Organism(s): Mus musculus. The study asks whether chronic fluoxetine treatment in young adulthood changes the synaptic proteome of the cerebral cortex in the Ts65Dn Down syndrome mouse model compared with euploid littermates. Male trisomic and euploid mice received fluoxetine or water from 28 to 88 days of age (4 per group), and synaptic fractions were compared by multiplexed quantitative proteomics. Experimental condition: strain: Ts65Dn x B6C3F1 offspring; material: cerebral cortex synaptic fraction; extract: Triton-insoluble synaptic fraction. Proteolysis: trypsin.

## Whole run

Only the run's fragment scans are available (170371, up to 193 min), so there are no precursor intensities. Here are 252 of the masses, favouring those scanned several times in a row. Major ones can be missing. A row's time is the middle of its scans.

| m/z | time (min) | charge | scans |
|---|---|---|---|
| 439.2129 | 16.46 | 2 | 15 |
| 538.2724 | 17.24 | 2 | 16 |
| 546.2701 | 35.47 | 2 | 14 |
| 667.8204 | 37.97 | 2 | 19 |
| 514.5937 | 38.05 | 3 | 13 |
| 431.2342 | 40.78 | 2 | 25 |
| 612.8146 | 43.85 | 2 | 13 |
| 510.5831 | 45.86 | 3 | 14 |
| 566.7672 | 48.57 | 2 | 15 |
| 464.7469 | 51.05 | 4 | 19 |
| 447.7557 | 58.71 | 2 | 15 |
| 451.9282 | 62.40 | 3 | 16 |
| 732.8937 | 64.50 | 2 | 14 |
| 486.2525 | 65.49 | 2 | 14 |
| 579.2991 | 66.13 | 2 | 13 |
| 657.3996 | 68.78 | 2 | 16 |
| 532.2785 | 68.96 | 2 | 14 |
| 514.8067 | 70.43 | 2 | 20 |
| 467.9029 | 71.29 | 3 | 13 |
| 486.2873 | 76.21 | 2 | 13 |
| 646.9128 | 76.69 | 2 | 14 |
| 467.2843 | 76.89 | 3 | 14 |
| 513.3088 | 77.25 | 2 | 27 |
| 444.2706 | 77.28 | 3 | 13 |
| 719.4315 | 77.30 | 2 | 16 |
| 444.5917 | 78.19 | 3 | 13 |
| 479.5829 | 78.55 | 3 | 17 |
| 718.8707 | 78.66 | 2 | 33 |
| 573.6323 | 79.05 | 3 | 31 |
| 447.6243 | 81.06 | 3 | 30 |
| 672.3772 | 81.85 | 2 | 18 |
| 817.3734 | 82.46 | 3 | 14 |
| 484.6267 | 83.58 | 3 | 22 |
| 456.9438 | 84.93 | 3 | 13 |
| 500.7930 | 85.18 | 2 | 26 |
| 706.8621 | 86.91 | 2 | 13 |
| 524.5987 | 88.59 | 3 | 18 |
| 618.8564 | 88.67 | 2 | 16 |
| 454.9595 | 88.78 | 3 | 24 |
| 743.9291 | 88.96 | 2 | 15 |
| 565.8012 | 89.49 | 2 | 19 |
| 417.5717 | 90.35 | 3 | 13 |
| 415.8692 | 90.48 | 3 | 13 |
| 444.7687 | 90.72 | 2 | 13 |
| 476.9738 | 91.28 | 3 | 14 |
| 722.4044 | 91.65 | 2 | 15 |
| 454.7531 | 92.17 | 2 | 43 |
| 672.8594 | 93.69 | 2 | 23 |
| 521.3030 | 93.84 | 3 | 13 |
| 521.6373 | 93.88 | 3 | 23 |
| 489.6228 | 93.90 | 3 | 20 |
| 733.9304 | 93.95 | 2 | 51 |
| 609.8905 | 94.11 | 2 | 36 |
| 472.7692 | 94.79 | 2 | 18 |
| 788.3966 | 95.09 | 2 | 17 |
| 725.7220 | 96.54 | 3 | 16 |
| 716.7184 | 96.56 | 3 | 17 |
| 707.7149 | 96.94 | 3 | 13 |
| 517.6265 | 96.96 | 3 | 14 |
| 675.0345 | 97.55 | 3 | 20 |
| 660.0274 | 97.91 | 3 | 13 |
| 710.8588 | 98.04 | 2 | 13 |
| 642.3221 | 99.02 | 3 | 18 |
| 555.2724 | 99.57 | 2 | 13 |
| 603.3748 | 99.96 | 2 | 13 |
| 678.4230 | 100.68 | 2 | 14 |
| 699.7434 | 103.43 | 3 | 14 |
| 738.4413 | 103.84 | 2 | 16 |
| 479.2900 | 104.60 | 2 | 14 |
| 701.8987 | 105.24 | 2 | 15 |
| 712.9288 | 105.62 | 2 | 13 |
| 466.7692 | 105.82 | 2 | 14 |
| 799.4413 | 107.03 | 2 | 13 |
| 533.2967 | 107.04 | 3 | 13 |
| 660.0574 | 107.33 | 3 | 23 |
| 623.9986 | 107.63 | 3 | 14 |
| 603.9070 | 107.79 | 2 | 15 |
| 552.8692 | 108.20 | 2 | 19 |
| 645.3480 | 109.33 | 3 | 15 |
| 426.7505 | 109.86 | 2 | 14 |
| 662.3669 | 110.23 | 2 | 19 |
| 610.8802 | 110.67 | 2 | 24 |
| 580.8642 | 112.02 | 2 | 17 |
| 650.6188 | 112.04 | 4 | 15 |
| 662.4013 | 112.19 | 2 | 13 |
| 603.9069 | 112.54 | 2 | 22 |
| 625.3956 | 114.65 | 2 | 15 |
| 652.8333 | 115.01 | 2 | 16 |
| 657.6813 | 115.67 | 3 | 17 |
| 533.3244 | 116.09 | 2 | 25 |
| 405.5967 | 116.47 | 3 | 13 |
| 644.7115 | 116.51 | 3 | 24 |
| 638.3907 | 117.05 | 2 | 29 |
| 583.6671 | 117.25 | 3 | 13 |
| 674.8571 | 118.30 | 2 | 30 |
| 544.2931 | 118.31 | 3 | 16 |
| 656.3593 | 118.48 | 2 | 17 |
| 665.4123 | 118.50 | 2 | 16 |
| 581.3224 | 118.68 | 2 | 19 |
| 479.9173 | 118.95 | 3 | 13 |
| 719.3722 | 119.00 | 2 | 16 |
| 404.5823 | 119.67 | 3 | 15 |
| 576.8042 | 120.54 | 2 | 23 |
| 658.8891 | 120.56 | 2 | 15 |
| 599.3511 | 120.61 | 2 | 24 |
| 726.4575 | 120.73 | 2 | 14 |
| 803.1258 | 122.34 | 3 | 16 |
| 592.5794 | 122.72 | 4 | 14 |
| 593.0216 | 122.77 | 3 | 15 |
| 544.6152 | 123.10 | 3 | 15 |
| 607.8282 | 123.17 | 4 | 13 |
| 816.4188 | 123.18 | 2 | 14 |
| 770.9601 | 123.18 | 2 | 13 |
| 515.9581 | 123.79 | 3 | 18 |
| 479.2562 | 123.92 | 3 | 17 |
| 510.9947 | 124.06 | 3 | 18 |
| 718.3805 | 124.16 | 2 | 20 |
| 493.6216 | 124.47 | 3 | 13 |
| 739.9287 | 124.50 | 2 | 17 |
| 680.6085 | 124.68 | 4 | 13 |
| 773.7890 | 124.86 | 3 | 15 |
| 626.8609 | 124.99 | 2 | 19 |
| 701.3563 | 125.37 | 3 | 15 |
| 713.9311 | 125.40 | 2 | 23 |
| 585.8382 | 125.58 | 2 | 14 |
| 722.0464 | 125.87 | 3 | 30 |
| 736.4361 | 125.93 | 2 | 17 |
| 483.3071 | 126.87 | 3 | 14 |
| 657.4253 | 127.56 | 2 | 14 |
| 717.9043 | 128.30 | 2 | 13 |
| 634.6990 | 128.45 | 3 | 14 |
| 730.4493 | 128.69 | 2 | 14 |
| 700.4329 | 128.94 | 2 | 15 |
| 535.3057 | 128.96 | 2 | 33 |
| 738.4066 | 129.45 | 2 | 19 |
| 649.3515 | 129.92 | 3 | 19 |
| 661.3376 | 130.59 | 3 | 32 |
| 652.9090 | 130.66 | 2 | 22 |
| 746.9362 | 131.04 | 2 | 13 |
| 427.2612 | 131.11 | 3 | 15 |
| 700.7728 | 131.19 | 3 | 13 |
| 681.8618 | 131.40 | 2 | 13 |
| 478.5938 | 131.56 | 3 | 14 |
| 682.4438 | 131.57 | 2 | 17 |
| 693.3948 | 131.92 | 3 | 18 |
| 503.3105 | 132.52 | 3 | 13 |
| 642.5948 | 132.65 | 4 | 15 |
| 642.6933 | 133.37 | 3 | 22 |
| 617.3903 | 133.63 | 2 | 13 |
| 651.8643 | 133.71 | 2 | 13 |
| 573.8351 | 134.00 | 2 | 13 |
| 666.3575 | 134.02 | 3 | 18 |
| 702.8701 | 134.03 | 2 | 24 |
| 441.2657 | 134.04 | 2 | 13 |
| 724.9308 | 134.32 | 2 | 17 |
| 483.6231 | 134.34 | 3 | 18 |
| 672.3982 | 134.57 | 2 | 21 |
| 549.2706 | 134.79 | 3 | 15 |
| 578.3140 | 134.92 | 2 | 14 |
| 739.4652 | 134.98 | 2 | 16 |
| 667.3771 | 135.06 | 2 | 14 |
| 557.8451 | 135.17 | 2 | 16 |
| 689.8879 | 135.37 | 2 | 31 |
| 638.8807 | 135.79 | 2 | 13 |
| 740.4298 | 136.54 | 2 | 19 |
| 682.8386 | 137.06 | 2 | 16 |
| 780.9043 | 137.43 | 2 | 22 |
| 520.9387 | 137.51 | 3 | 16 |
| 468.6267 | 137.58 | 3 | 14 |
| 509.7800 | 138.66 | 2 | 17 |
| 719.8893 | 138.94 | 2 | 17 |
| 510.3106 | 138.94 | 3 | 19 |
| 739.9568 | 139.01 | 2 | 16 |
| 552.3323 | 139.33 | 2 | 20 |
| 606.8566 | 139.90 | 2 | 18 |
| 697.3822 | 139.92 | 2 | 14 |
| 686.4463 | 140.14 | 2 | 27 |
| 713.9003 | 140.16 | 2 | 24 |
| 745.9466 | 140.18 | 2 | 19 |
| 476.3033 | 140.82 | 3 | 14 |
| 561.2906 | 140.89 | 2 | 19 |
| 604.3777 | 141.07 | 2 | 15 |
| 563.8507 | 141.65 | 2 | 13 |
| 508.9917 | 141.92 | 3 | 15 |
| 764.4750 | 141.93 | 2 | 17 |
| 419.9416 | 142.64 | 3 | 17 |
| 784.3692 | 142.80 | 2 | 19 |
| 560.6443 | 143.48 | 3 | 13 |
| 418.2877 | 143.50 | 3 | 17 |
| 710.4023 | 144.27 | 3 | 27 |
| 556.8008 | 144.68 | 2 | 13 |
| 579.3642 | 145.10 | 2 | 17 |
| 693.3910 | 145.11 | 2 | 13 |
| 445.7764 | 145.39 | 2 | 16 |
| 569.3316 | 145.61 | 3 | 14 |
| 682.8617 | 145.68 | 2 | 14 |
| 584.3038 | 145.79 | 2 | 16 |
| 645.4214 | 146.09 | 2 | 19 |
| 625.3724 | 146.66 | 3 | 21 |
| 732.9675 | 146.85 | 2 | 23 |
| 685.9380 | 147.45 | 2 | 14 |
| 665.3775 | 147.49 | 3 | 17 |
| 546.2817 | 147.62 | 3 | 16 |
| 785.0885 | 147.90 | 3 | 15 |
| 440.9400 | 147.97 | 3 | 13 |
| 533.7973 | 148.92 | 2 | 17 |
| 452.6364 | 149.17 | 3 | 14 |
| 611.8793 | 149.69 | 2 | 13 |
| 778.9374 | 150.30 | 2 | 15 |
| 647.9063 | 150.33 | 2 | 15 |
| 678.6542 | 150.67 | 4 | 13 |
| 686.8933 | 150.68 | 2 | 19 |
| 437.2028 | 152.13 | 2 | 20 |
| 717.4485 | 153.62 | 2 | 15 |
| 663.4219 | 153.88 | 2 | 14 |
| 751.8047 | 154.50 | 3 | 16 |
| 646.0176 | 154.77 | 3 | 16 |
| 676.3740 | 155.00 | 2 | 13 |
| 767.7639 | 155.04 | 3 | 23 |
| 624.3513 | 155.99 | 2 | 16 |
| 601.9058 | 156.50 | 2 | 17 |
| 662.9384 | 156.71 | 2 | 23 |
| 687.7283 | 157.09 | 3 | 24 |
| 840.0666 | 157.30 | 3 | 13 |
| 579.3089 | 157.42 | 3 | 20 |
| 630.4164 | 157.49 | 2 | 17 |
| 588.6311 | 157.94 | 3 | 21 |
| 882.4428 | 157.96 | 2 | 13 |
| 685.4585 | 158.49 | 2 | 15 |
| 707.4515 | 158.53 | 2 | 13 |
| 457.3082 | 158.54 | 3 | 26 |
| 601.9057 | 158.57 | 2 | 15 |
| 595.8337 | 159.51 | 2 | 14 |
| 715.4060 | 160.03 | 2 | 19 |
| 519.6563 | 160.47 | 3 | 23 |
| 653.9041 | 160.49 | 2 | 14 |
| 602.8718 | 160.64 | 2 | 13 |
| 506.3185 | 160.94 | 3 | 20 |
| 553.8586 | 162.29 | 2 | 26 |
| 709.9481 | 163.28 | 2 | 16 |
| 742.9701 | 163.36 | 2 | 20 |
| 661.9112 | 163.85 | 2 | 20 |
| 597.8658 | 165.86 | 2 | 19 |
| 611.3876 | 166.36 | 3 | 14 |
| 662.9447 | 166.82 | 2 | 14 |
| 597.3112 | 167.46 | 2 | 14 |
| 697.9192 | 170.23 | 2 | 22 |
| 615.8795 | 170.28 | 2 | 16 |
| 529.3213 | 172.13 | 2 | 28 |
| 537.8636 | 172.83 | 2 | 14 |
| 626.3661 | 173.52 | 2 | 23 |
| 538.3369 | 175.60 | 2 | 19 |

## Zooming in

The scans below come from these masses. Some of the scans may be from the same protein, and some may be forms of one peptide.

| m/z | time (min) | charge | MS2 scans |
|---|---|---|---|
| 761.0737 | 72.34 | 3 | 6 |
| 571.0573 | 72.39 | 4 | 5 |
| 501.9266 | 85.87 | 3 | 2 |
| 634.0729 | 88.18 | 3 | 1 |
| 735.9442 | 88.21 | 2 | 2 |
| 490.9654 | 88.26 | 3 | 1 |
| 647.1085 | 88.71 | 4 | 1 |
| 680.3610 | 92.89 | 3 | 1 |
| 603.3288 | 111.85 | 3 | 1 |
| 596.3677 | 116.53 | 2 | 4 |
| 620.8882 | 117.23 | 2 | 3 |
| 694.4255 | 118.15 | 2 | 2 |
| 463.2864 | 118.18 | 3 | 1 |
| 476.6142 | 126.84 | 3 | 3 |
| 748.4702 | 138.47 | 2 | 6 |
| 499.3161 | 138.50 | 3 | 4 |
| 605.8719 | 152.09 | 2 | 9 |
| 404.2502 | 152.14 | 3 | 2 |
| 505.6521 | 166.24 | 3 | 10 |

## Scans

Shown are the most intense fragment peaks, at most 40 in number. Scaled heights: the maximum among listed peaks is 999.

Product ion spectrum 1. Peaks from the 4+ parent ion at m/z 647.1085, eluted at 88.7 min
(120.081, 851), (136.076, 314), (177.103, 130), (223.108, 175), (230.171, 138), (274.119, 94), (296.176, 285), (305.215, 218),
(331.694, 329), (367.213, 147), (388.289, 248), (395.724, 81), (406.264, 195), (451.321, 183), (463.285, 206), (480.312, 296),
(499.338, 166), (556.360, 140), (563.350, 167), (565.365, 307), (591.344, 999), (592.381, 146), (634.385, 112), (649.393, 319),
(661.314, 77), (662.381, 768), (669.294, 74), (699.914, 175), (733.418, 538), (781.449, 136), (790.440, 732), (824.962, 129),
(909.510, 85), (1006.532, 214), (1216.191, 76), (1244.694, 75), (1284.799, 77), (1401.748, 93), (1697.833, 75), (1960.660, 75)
Identified fragments:
120.081 → immonium F
136.076 → immonium Y
305.215 → whole tag
406.264 → b1
451.321 → y1
463.285 → b2
499.338 → y3^2
556.360 → y4^2
563.350 → a3
565.365 → y2
591.344 → b3
634.385 → a4
649.393 → y6^2
662.381 → b4
699.914 → y7^2
733.418 → b5
781.449 → y8^2
790.440 → b6
824.962 → y9^2
1006.532 → b8-18
Interpretation: [TMTpro]-TGQAAGFSYTDANK[TMTpro]NK[TMTpro] - very high, 99%

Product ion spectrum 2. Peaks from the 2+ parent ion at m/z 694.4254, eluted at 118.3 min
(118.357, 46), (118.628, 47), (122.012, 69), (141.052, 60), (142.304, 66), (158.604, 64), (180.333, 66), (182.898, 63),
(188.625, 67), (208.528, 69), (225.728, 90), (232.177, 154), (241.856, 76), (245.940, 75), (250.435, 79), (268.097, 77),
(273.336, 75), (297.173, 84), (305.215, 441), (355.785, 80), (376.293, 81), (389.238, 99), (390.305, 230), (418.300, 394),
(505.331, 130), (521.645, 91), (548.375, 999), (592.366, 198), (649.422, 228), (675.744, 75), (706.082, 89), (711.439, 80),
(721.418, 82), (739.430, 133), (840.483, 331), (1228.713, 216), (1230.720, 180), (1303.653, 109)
Identified fragments:
305.215 → whole tag
390.305 → a1
418.300 → b1
505.331 → b2
548.375 → y2
592.366 → b3
649.422 → y3
711.439 → a4
721.418 → b4-18
739.430 → b4
840.483 → b5
Interpretation: [TMTpro]-ISSFTPK[TMTpro] - very high, 99%

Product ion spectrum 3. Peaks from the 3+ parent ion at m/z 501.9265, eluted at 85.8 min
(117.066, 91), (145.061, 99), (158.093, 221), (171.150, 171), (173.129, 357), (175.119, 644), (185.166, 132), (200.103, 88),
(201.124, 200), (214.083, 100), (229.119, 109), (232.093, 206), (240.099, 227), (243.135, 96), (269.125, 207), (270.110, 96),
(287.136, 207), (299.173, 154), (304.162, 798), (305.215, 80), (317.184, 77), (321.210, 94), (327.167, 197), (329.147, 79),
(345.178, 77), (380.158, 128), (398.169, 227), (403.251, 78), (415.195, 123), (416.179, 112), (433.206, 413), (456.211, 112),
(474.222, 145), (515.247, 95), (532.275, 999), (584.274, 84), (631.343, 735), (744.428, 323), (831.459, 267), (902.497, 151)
Identified fragments:
117.066 → a2
145.061 → b2
158.093 → y1-17
173.129 → internal-SI-28
175.119 → y1
200.103 → internal-QA
201.124 → internal-SI
214.083 → b3-18
229.119 → internal-VE
232.093 → b3
243.135 → internal-IE
287.136 → y2-17
304.162 → y2
317.184 → a4
327.167 → b4-18
329.147 → internal-EQA
345.178 → b4
415.195 → y3-18
416.179 → y3-17
433.206 → y3
456.211 → b5-18
474.222 → b5
515.247 → y4-17
532.275 → y4
584.274 → b6-18
631.343 → y5
744.428 → y6
831.459 → y7
902.497 → y8
Interpretation: SGSIEQASLVVEER - very high, 99%

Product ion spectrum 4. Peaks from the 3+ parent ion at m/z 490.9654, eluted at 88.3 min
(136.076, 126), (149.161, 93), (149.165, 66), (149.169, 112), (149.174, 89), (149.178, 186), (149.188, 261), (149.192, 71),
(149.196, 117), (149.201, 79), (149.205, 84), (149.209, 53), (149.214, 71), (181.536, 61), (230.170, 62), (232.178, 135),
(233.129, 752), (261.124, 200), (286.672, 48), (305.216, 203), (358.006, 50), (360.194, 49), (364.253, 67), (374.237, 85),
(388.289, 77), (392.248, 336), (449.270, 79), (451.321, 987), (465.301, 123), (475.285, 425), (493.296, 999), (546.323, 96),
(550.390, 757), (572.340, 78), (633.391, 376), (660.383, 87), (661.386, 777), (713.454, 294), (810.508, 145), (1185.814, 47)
Identified fragments:
136.076 → immonium Y
233.129 → internal-PY-28
261.124 → internal-PY
305.216 → whole tag
360.194 → internal-PYV
364.253 → a1
392.248 → b1
451.321 → y1
465.301 → a2
475.285 → b2-18
493.296 → b2
550.390 → y2
572.340 → b3-18
633.391 → a4
661.386 → b4
713.454 → y3
810.508 → y4
Interpretation: [TMTpro]-STPAPYVK[TMTpro] - very high, 99%

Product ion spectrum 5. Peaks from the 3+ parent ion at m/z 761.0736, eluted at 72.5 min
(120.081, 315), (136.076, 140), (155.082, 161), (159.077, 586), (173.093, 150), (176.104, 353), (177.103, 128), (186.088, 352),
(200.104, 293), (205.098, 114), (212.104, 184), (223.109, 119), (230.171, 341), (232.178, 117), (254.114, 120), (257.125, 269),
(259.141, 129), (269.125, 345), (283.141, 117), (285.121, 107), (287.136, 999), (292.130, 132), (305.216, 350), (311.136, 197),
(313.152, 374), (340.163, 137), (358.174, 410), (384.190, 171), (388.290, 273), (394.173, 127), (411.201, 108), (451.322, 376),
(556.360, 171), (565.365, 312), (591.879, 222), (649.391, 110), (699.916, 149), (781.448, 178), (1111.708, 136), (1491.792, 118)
Compared with scan 1, the neutral mass is about 304.21 Da lighter. Recurring here: that scan's y1, y2, y4^2, y6^2, y7^2 and y8^2. Moved by the same mass: scan 1's b2 to 159.077, b3 to 287.136, b4 to 358.174.
Identified fragments:
120.081 → immonium F
136.076 → immonium Y
159.077 → b2
177.103 → internal-GF-28
186.088 → internal-GQ
200.104 → internal-QA
205.098 → internal-GF
257.125 → internal-GQA
259.141 → a3
269.125 → b3-18
287.136 → b3
292.130 → internal-GFS
305.216 → whole tag
340.163 → b4-18
358.174 → b4
411.201 → b5-18
451.322 → y1
556.360 → y4^2
565.365 → y2
591.879 → y5^2
649.391 → y6^2
699.916 → y7^2
781.448 → y8^2
1111.708 → y4
Interpretation: TGQAAGFSYTDANK[TMTpro]NK[TMTpro] - very high, 99%

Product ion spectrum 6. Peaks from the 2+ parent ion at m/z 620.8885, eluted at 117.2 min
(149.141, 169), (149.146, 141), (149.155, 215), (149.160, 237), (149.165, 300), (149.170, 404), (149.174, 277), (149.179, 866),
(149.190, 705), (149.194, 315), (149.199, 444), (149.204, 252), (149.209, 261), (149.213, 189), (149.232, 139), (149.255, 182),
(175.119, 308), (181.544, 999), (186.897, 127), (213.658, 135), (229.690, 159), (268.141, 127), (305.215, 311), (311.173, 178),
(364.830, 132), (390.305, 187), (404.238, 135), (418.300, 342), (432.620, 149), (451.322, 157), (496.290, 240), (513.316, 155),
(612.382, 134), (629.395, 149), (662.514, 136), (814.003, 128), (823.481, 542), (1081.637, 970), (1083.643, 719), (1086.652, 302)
Identified fragments:
175.119 → y1
305.215 → whole tag
390.305 → a1
418.300 → b1
496.290 → y4-17
513.316 → y4
612.382 → y5
629.395 → b3
823.481 → y7
Interpretation: [TMTpro]-LPNVPLQR - low, 50%

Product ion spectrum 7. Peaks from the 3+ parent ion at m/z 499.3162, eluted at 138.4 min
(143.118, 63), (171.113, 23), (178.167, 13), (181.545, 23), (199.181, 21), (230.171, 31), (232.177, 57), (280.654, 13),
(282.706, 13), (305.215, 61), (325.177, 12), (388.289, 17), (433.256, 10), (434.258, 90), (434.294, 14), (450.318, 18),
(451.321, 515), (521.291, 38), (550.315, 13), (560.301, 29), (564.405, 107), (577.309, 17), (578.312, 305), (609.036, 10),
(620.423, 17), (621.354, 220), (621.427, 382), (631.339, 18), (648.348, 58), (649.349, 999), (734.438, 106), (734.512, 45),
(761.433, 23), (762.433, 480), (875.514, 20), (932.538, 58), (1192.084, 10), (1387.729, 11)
Identified fragments:
143.118 → internal-LG-28
171.113 → internal-LG
282.706 → y2^2
305.215 → whole tag
434.258 → b1
434.294 → y1-17
451.321 → y1
521.291 → b2
550.315 → a3
560.301 → b3-18
564.405 → y2
578.312 → b3
621.354 → a4
621.427 → y3
631.339 → b4-18
649.349 → b4
734.438 → a5
734.512 → y4
762.433 → b5
875.514 → b6
932.538 → b7
Interpretation: [TMTpro]-ESGALLGLK[TMTpro] - very high, 99%

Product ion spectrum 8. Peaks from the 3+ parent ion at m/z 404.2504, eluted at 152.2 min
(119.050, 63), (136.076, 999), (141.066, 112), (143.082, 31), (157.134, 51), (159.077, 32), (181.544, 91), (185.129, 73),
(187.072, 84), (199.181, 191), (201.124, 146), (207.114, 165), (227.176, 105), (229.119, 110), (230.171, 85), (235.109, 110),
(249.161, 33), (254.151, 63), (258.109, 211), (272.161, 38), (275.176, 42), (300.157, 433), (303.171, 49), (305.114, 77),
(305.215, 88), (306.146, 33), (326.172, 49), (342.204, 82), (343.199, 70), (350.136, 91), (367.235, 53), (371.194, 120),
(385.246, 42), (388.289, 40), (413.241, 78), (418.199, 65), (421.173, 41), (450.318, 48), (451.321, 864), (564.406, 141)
Identified fragments:
136.076 → immonium Y
157.134 → internal-IA-28
159.077 → a2
185.129 → internal-IA
187.072 → b2
199.181 → internal-LI-28
201.124 → internal-DL-28
207.114 → internal-AY-28
227.176 → internal-LI
229.119 → internal-DL
235.109 → internal-AY
272.161 → a3
300.157 → b3
305.215 → whole tag
342.204 → internal-DLI
385.246 → a4
413.241 → b4
451.321 → y1
564.406 → y2
Interpretation: ADLIAYLK[TMTpro] - very high, 98%

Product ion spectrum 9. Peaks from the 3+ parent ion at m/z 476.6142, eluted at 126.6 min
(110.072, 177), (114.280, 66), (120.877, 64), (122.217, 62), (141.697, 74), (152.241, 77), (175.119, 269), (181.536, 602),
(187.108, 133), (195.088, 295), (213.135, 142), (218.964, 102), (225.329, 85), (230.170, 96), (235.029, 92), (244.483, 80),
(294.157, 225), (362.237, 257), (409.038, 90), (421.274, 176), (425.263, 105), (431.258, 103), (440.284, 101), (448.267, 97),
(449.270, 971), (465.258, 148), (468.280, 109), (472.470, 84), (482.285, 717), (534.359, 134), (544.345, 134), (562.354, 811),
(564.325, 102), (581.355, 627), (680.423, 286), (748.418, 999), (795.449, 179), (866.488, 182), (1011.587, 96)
Identified fragments:
110.072 → immonium H
175.119 → y1
195.088 → internal-GH
213.135 → y3^2
294.157 → internal-VGH
362.237 → b1
421.274 → a2
425.263 → y3
431.258 → b2-18
449.270 → b2
465.258 → y4-17
482.285 → y4
534.359 → a3
544.345 → b3-18
562.354 → b3
564.325 → y5-17
581.355 → y5
680.423 → y6
748.418 → b5
795.449 → y7
866.488 → y8
Interpretation: [TMTpro]-GSLADVVGHLR - very high, 99%

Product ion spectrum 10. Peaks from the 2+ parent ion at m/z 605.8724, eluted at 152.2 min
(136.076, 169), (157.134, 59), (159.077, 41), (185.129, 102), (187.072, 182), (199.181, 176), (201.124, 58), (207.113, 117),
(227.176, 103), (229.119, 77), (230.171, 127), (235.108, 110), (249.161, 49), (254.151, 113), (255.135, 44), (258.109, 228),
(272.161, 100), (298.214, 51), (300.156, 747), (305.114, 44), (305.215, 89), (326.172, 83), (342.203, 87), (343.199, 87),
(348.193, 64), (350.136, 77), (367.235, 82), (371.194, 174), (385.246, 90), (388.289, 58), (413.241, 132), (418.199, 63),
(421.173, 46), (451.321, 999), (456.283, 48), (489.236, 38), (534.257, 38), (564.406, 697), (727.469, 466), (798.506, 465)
Same neutral mass as scan 8, in a different charge state and at about the same time. Shared peaks include scan 8's b2, b3, b4, y1 and y2.
Identified fragments:
136.076 → immonium Y
157.134 → internal-IA-28
159.077 → a2
185.129 → internal-IA
187.072 → b2
199.181 → internal-LI-28
201.124 → internal-DL-28
207.113 → internal-AY-28
227.176 → internal-LI
229.119 → internal-DL
235.108 → internal-AY
272.161 → a3
298.214 → internal-LIA
300.156 → b3
305.215 → whole tag
342.203 → internal-DLI
348.193 → internal-IAY
385.246 → a4
413.241 → b4
451.321 → y1
564.406 → y2
727.469 → y3
798.506 → y4
Interpretation: ADLIAYLK[TMTpro] - very high, 99%

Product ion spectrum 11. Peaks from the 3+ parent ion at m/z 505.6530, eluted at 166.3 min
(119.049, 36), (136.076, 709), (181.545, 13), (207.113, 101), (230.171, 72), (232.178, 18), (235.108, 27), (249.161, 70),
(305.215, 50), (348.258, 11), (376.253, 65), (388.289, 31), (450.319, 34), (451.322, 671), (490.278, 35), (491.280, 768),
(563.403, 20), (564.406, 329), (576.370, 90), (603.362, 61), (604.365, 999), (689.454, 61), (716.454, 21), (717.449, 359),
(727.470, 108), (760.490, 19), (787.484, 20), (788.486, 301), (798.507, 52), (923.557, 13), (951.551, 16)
Compared with scan 10, the neutral mass is about 304.21 Da heavier. Shared peaks include that scan's y1, y2, y3 and y4. Shifted by that mass: scan 10's b2 to 491.280, b3 to 604.365, b4 to 717.449.
Identified fragments:
136.076 → immonium Y
207.113 → internal-AY-28
235.108 → internal-AY
305.215 → whole tag
348.258 → a1
376.253 → b1
451.322 → y1
491.280 → b2
564.406 → y2
576.370 → a3
604.365 → b3
689.454 → a4
717.449 → b4
727.470 → y3
760.490 → a5
788.486 → b5
798.507 → y4
923.557 → a6
951.551 → b6
Interpretation: [TMTpro]-ADLIAYLK[TMTpro] - very high, 99%

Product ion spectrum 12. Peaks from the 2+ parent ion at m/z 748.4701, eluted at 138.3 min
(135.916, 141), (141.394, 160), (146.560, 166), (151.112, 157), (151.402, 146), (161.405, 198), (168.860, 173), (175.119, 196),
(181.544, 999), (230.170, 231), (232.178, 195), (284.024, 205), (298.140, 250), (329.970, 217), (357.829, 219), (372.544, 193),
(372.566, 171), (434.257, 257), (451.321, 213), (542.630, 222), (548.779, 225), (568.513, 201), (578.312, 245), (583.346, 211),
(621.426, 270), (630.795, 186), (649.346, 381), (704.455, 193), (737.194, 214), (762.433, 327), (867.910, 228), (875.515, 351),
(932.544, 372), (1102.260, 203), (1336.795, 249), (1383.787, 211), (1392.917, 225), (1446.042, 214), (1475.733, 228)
The same neutral mass as scan 7, at another charge and at about the same time. Shared peaks include that scan's b1, b3, b4, b5, b6, b7, y1 and y3.
Identified fragments:
434.257 → b1
451.321 → y1
578.312 → b3
621.426 → y3
649.346 → b4
762.433 → b5
875.515 → b6
932.544 → b7
Interpretation: [TMTpro]-ESGALLGLK[TMTpro] - very high, 99%

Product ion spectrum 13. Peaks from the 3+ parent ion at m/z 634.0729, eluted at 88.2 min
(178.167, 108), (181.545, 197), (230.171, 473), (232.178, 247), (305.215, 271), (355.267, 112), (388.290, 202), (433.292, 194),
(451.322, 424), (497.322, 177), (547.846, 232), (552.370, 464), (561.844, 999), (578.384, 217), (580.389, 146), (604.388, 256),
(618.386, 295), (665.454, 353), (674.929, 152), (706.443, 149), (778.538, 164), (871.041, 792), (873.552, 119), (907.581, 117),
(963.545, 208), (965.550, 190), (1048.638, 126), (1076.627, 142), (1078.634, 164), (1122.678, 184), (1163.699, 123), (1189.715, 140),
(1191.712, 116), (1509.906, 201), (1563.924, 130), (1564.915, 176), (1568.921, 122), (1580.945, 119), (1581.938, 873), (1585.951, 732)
Identified fragments:
305.215 → whole tag
433.292 → b2^2
451.322 → y1
497.322 → b3^2
552.370 → y2
561.844 → b4^2
618.386 → b5^2
665.454 → y3
674.929 → b6^2
778.538 → y4
907.581 → y5
1122.678 → b4
1163.699 → y7
Interpretation: [TMTpro]-K[TMTpro]QQEILTK[TMTpro] - very high, 99%

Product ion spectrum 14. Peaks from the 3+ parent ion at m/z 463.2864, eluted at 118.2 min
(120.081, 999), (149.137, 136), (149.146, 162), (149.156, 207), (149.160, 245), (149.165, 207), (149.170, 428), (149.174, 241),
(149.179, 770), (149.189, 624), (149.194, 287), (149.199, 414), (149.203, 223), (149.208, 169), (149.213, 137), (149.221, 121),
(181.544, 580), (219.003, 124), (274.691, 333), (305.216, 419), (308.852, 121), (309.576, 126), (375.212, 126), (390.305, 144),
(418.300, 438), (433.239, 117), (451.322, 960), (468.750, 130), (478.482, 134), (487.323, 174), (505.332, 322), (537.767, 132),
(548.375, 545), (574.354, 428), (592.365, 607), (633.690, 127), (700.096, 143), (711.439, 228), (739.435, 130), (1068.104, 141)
Same neutral mass as scan 2, in a different charge state and at about the same time. The peaks in common include that scan's b1, b2, b3, b4 and y2.
Identified fragments:
120.081 → immonium F
274.691 → y2^2
305.216 → whole tag
390.305 → a1
418.300 → b1
451.322 → y1
487.323 → b2-18
505.332 → b2
548.375 → y2
574.354 → b3-18
592.365 → b3
711.439 → a4
739.435 → b4
Interpretation: [TMTpro]-ISSFTPK[TMTpro] - very high, 99%

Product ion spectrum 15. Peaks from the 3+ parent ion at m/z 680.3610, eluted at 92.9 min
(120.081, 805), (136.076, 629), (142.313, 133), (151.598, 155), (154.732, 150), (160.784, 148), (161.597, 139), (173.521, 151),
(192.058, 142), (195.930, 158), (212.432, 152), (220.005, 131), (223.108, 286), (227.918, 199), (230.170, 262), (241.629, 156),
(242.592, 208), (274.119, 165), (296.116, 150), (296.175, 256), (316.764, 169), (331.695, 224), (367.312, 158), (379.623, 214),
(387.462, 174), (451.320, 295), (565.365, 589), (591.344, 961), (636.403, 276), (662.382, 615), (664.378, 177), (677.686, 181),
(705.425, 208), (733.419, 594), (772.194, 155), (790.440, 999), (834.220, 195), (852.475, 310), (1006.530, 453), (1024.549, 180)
Relative to scan 1, this peptide measures about 546.34 Da lighter. The peaks in common include that scan's b3, b4, b5, b6, y1 and y2.
Identified fragments:
120.081 → immonium F
136.076 → immonium Y
451.320 → y1
565.365 → y2
591.344 → b3
636.403 → y3
662.382 → b4
705.425 → a5
733.419 → b5
790.440 → b6
852.475 → y5
1006.530 → b8-18
1024.549 → b8
Interpretation: [TMTpro]-TGQAAGFSYTDANK[TMTpro] - very high, 99%

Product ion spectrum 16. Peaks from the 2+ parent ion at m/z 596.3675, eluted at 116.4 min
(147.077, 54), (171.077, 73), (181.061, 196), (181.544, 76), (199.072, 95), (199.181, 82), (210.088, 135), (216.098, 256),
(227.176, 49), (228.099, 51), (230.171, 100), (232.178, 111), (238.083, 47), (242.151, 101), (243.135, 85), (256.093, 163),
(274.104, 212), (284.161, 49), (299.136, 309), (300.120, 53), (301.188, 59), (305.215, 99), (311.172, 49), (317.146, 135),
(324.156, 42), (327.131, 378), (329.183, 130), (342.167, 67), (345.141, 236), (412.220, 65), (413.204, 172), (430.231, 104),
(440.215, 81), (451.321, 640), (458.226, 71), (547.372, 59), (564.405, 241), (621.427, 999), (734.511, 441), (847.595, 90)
Against scan 12, the neutral mass is about 304.21 Da lighter. Shared peaks include scan 12's y1 and y3. Shifted by that mass: scan 12's b3 to 274.104, b4 to 345.141, b5 to 458.226.
Identified fragments:
199.072 → b2-18
199.181 → internal-LL-28
216.098 → internal-SGA
227.176 → internal-LL
242.151 → internal-GAL
256.093 → b3-18
274.104 → b3
305.215 → whole tag
317.146 → a4
327.131 → b4-18
329.183 → internal-SGAL
345.141 → b4
430.231 → a5
440.215 → b5-18
451.321 → y1
458.226 → b5
564.405 → y2
621.427 → y3
734.511 → y4
847.595 → y5
Interpretation: ESGALLGLK[TMTpro] - very high, 99%

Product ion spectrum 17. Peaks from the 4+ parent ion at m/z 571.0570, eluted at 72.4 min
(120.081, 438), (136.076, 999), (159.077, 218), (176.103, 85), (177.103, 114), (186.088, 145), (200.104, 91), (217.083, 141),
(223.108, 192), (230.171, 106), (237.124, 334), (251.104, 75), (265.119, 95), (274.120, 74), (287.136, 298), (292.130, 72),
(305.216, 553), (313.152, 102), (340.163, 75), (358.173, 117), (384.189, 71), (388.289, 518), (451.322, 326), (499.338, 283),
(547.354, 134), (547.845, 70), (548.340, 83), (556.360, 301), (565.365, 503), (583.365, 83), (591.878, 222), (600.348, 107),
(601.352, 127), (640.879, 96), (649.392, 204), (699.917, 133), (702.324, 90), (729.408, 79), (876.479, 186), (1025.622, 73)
The same neutral mass as scan 5, at another charge and at about the same time. Shared peaks include scan 5's b3, b4, y1, y2, y4^2, y5^2, y6^2 and y7^2.
Identified fragments:
120.081 → immonium F
136.076 → immonium Y
159.077 → b2
186.088 → internal-GQ
200.104 → internal-QA
217.083 → internal-TD
223.108 → internal-SY-28
237.124 → internal-YT-28
251.104 → internal-SY
265.119 → internal-YT
274.120 → internal-GFS-18
287.136 → b3
292.130 → internal-GFS
305.216 → whole tag
340.163 → b4-18
358.173 → b4
451.322 → y1
499.338 → y3^2
547.354 → y2-18
547.845 → y4-17^2
548.340 → y2-17
556.360 → y4^2
565.365 → y2
583.365 → y5-17^2
591.878 → y5^2
640.879 → y6-17^2
649.392 → y6^2
699.917 → y7^2
702.324 → b8-18
Interpretation: TGQAAGFSYTDANK[TMTpro]NK[TMTpro] - very high, 99%

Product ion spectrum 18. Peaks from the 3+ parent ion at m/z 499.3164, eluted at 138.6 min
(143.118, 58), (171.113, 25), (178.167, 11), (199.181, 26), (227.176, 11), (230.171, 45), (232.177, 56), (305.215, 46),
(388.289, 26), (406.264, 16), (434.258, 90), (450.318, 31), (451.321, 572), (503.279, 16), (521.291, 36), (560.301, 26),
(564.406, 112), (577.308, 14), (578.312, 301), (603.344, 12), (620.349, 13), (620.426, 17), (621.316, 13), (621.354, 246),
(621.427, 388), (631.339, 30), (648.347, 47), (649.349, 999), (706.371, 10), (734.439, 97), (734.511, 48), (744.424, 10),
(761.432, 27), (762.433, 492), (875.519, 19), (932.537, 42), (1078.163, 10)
The same precursor as scan 7 and at about the same time. Recurring here: scan 7's b4, b5, b6, b7, y1, y2, y3 and y4.
Identified fragments:
143.118 → internal-LG-28
171.113 → internal-LG
199.181 → internal-LL-28
227.176 → internal-LL
305.215 → whole tag
406.264 → a1
434.258 → b1
451.321 → y1
503.279 → b2-18
521.291 → b2
560.301 → b3-18
564.406 → y2
578.312 → b3
621.354 → a4
621.427 → y3
631.339 → b4-18
649.349 → b4
734.439 → a5
734.511 → y4
744.424 → b5-18
762.433 → b5
875.519 → b6
932.537 → b7
Interpretation: [TMTpro]-ESGALLGLK[TMTpro] - very high, 99%

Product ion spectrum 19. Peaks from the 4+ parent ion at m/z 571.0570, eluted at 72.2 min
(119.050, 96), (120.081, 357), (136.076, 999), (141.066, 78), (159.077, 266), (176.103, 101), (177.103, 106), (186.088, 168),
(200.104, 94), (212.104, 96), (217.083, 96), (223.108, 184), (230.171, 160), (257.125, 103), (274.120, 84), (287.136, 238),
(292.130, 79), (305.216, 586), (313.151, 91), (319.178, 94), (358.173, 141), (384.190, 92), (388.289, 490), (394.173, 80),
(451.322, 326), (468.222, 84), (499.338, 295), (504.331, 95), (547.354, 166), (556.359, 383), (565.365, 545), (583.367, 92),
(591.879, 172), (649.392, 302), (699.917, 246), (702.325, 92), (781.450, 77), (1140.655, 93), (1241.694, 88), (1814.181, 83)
The same precursor as scan 17 and at about the same time. Shared peaks include scan 17's b4, y1, y2, y3^2, y4^2, y5^2, y6^2 and y7^2.
Identified fragments:
120.081 → immonium F
136.076 → immonium Y
141.066 → b2-18
159.077 → b2
186.088 → internal-GQ
200.104 → internal-QA
217.083 → internal-TD
257.125 → internal-GQA
274.120 → internal-GFS-18
287.136 → b3
292.130 → internal-GFS
305.216 → whole tag
358.173 → b4
451.322 → y1
468.222 → b6-18
499.338 → y3^2
547.354 → y2-18
556.359 → y4^2
565.365 → y2
583.367 → y5-17^2
591.879 → y5^2
649.392 → y6^2
699.917 → y7^2
702.325 → b8-18
781.450 → y8^2
Interpretation: TGQAAGFSYTDANK[TMTpro]NK[TMTpro] - very high, 99%

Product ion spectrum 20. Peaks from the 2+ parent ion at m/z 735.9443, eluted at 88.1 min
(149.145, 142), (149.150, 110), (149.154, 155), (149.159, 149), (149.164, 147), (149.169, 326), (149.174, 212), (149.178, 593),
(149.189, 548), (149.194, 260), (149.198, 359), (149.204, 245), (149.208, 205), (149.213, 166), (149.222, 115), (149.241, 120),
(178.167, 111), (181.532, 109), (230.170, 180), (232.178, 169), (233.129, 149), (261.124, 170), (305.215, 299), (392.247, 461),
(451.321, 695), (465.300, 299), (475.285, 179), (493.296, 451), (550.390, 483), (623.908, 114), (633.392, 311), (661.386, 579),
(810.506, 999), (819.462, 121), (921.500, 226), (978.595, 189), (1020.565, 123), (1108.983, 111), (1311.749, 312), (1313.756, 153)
The same neutral mass as scan 4, at another charge and at about the same time. Recurring here: that scan's b1, b2, b4, y1, y2 and y4.
Identified fragments:
233.129 → internal-PY-28
261.124 → internal-PY
305.215 → whole tag
392.247 → b1
451.321 → y1
465.300 → a2
475.285 → b2-18
493.296 → b2
550.390 → y2
633.392 → a4
661.386 → b4
810.506 → y4
921.500 → b6
978.595 → y6
1020.565 → b7
Interpretation: [TMTpro]-STPAPYVK[TMTpro] - very high, 99%

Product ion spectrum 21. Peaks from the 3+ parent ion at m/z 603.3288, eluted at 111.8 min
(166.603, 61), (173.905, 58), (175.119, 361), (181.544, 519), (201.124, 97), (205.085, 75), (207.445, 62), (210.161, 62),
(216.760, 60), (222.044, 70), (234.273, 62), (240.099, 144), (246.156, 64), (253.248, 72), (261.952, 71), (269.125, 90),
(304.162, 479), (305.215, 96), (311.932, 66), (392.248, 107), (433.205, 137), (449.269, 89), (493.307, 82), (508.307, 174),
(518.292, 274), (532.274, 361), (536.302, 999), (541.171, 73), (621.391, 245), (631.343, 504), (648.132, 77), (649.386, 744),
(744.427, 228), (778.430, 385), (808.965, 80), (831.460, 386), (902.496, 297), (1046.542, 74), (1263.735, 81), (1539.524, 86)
Compared with scan 3, the neutral mass is about 304.21 Da heavier. The peaks in common include scan 3's y1, y2, y3, y4, y5, y6, y7 and y8. Moved by the same mass: that scan's b2 to 449.269, b3 to 536.302, b4 to 649.386, b5 to 778.430.
Identified fragments:
175.119 → y1
201.124 → internal-SI
304.162 → y2
305.215 → whole tag
392.248 → b1
433.205 → y3
449.269 → b2
508.307 → a3
518.292 → b3-18
532.274 → y4
536.302 → b3
621.391 → a4
631.343 → y5
649.386 → b4
744.427 → y6
778.430 → b5
831.460 → y7
902.496 → y8
1046.542 → b8-18
Interpretation: [TMTpro]-SGSIEQASLVVEER - very high, 99%

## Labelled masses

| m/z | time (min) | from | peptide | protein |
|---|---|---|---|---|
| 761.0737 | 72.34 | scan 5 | TGQAAGFSYTDANK[TMTpro]NK[TMTpro] | Cycs |
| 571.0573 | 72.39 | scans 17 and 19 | TGQAAGFSYTDANK[TMTpro]NK[TMTpro] | Cycs |
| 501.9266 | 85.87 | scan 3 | SGSIEQASLVVEER | Rims1 |
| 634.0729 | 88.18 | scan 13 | [TMTpro]-K[TMTpro]QQEILTK[TMTpro] | Rims1 (or a close relative) |
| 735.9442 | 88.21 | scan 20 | [TMTpro]-STPAPYVK[TMTpro] | Rims1 |
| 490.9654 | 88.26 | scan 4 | [TMTpro]-STPAPYVK[TMTpro] | Rims1 |
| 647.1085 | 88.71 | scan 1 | [TMTpro]-TGQAAGFSYTDANK[TMTpro]NK[TMTpro] | Cycs |
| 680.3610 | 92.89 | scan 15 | [TMTpro]-TGQAAGFSYTDANK[TMTpro] | Cycs |
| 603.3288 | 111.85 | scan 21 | [TMTpro]-SGSIEQASLVVEER | Rims1 |
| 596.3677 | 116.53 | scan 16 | ESGALLGLK[TMTpro] | Rims1 |
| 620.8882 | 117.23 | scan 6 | [TMTpro]-LPNVPLQR (only a guess) | Rims1, if the peptide is right |
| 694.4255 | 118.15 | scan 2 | [TMTpro]-ISSFTPK[TMTpro] | Rims1 |
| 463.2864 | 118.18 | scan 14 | [TMTpro]-ISSFTPK[TMTpro] | Rims1 |
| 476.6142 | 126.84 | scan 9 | [TMTpro]-GSLADVVGHLR | Rims1 |
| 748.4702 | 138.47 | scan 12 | [TMTpro]-ESGALLGLK[TMTpro] | Rims1 |
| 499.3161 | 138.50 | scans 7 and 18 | [TMTpro]-ESGALLGLK[TMTpro] | Rims1 |
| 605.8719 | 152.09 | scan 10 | ADLIAYLK[TMTpro] | Cycs |
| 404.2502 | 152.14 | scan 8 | ADLIAYLK[TMTpro] | Cycs |
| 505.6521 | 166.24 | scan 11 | [TMTpro]-ADLIAYLK[TMTpro] | Cycs |

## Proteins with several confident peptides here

- Scans 1, 5, 8, 10, 11, 15, 17 and 19: 3 peptides of Cytochrome c, somatic (Cycs, P62897). These scans cover residues 41-56 and 93-100 of its 105 residues.
- Scans 2, 3, 4, 7, 9, 12, 13, 14, 16, 18, 20 and 21: 6 peptides of Regulating synaptic membrane exocytosis protein 1 (Rims1, Q99NE5). These scans cover residues 190-197, 446-454, 476-486, 1049-1062, 1147-1153 and 1342-1349 of its 1463 residues. 1 of the peptides could also come from a close relative. Scan 6 may belong here too.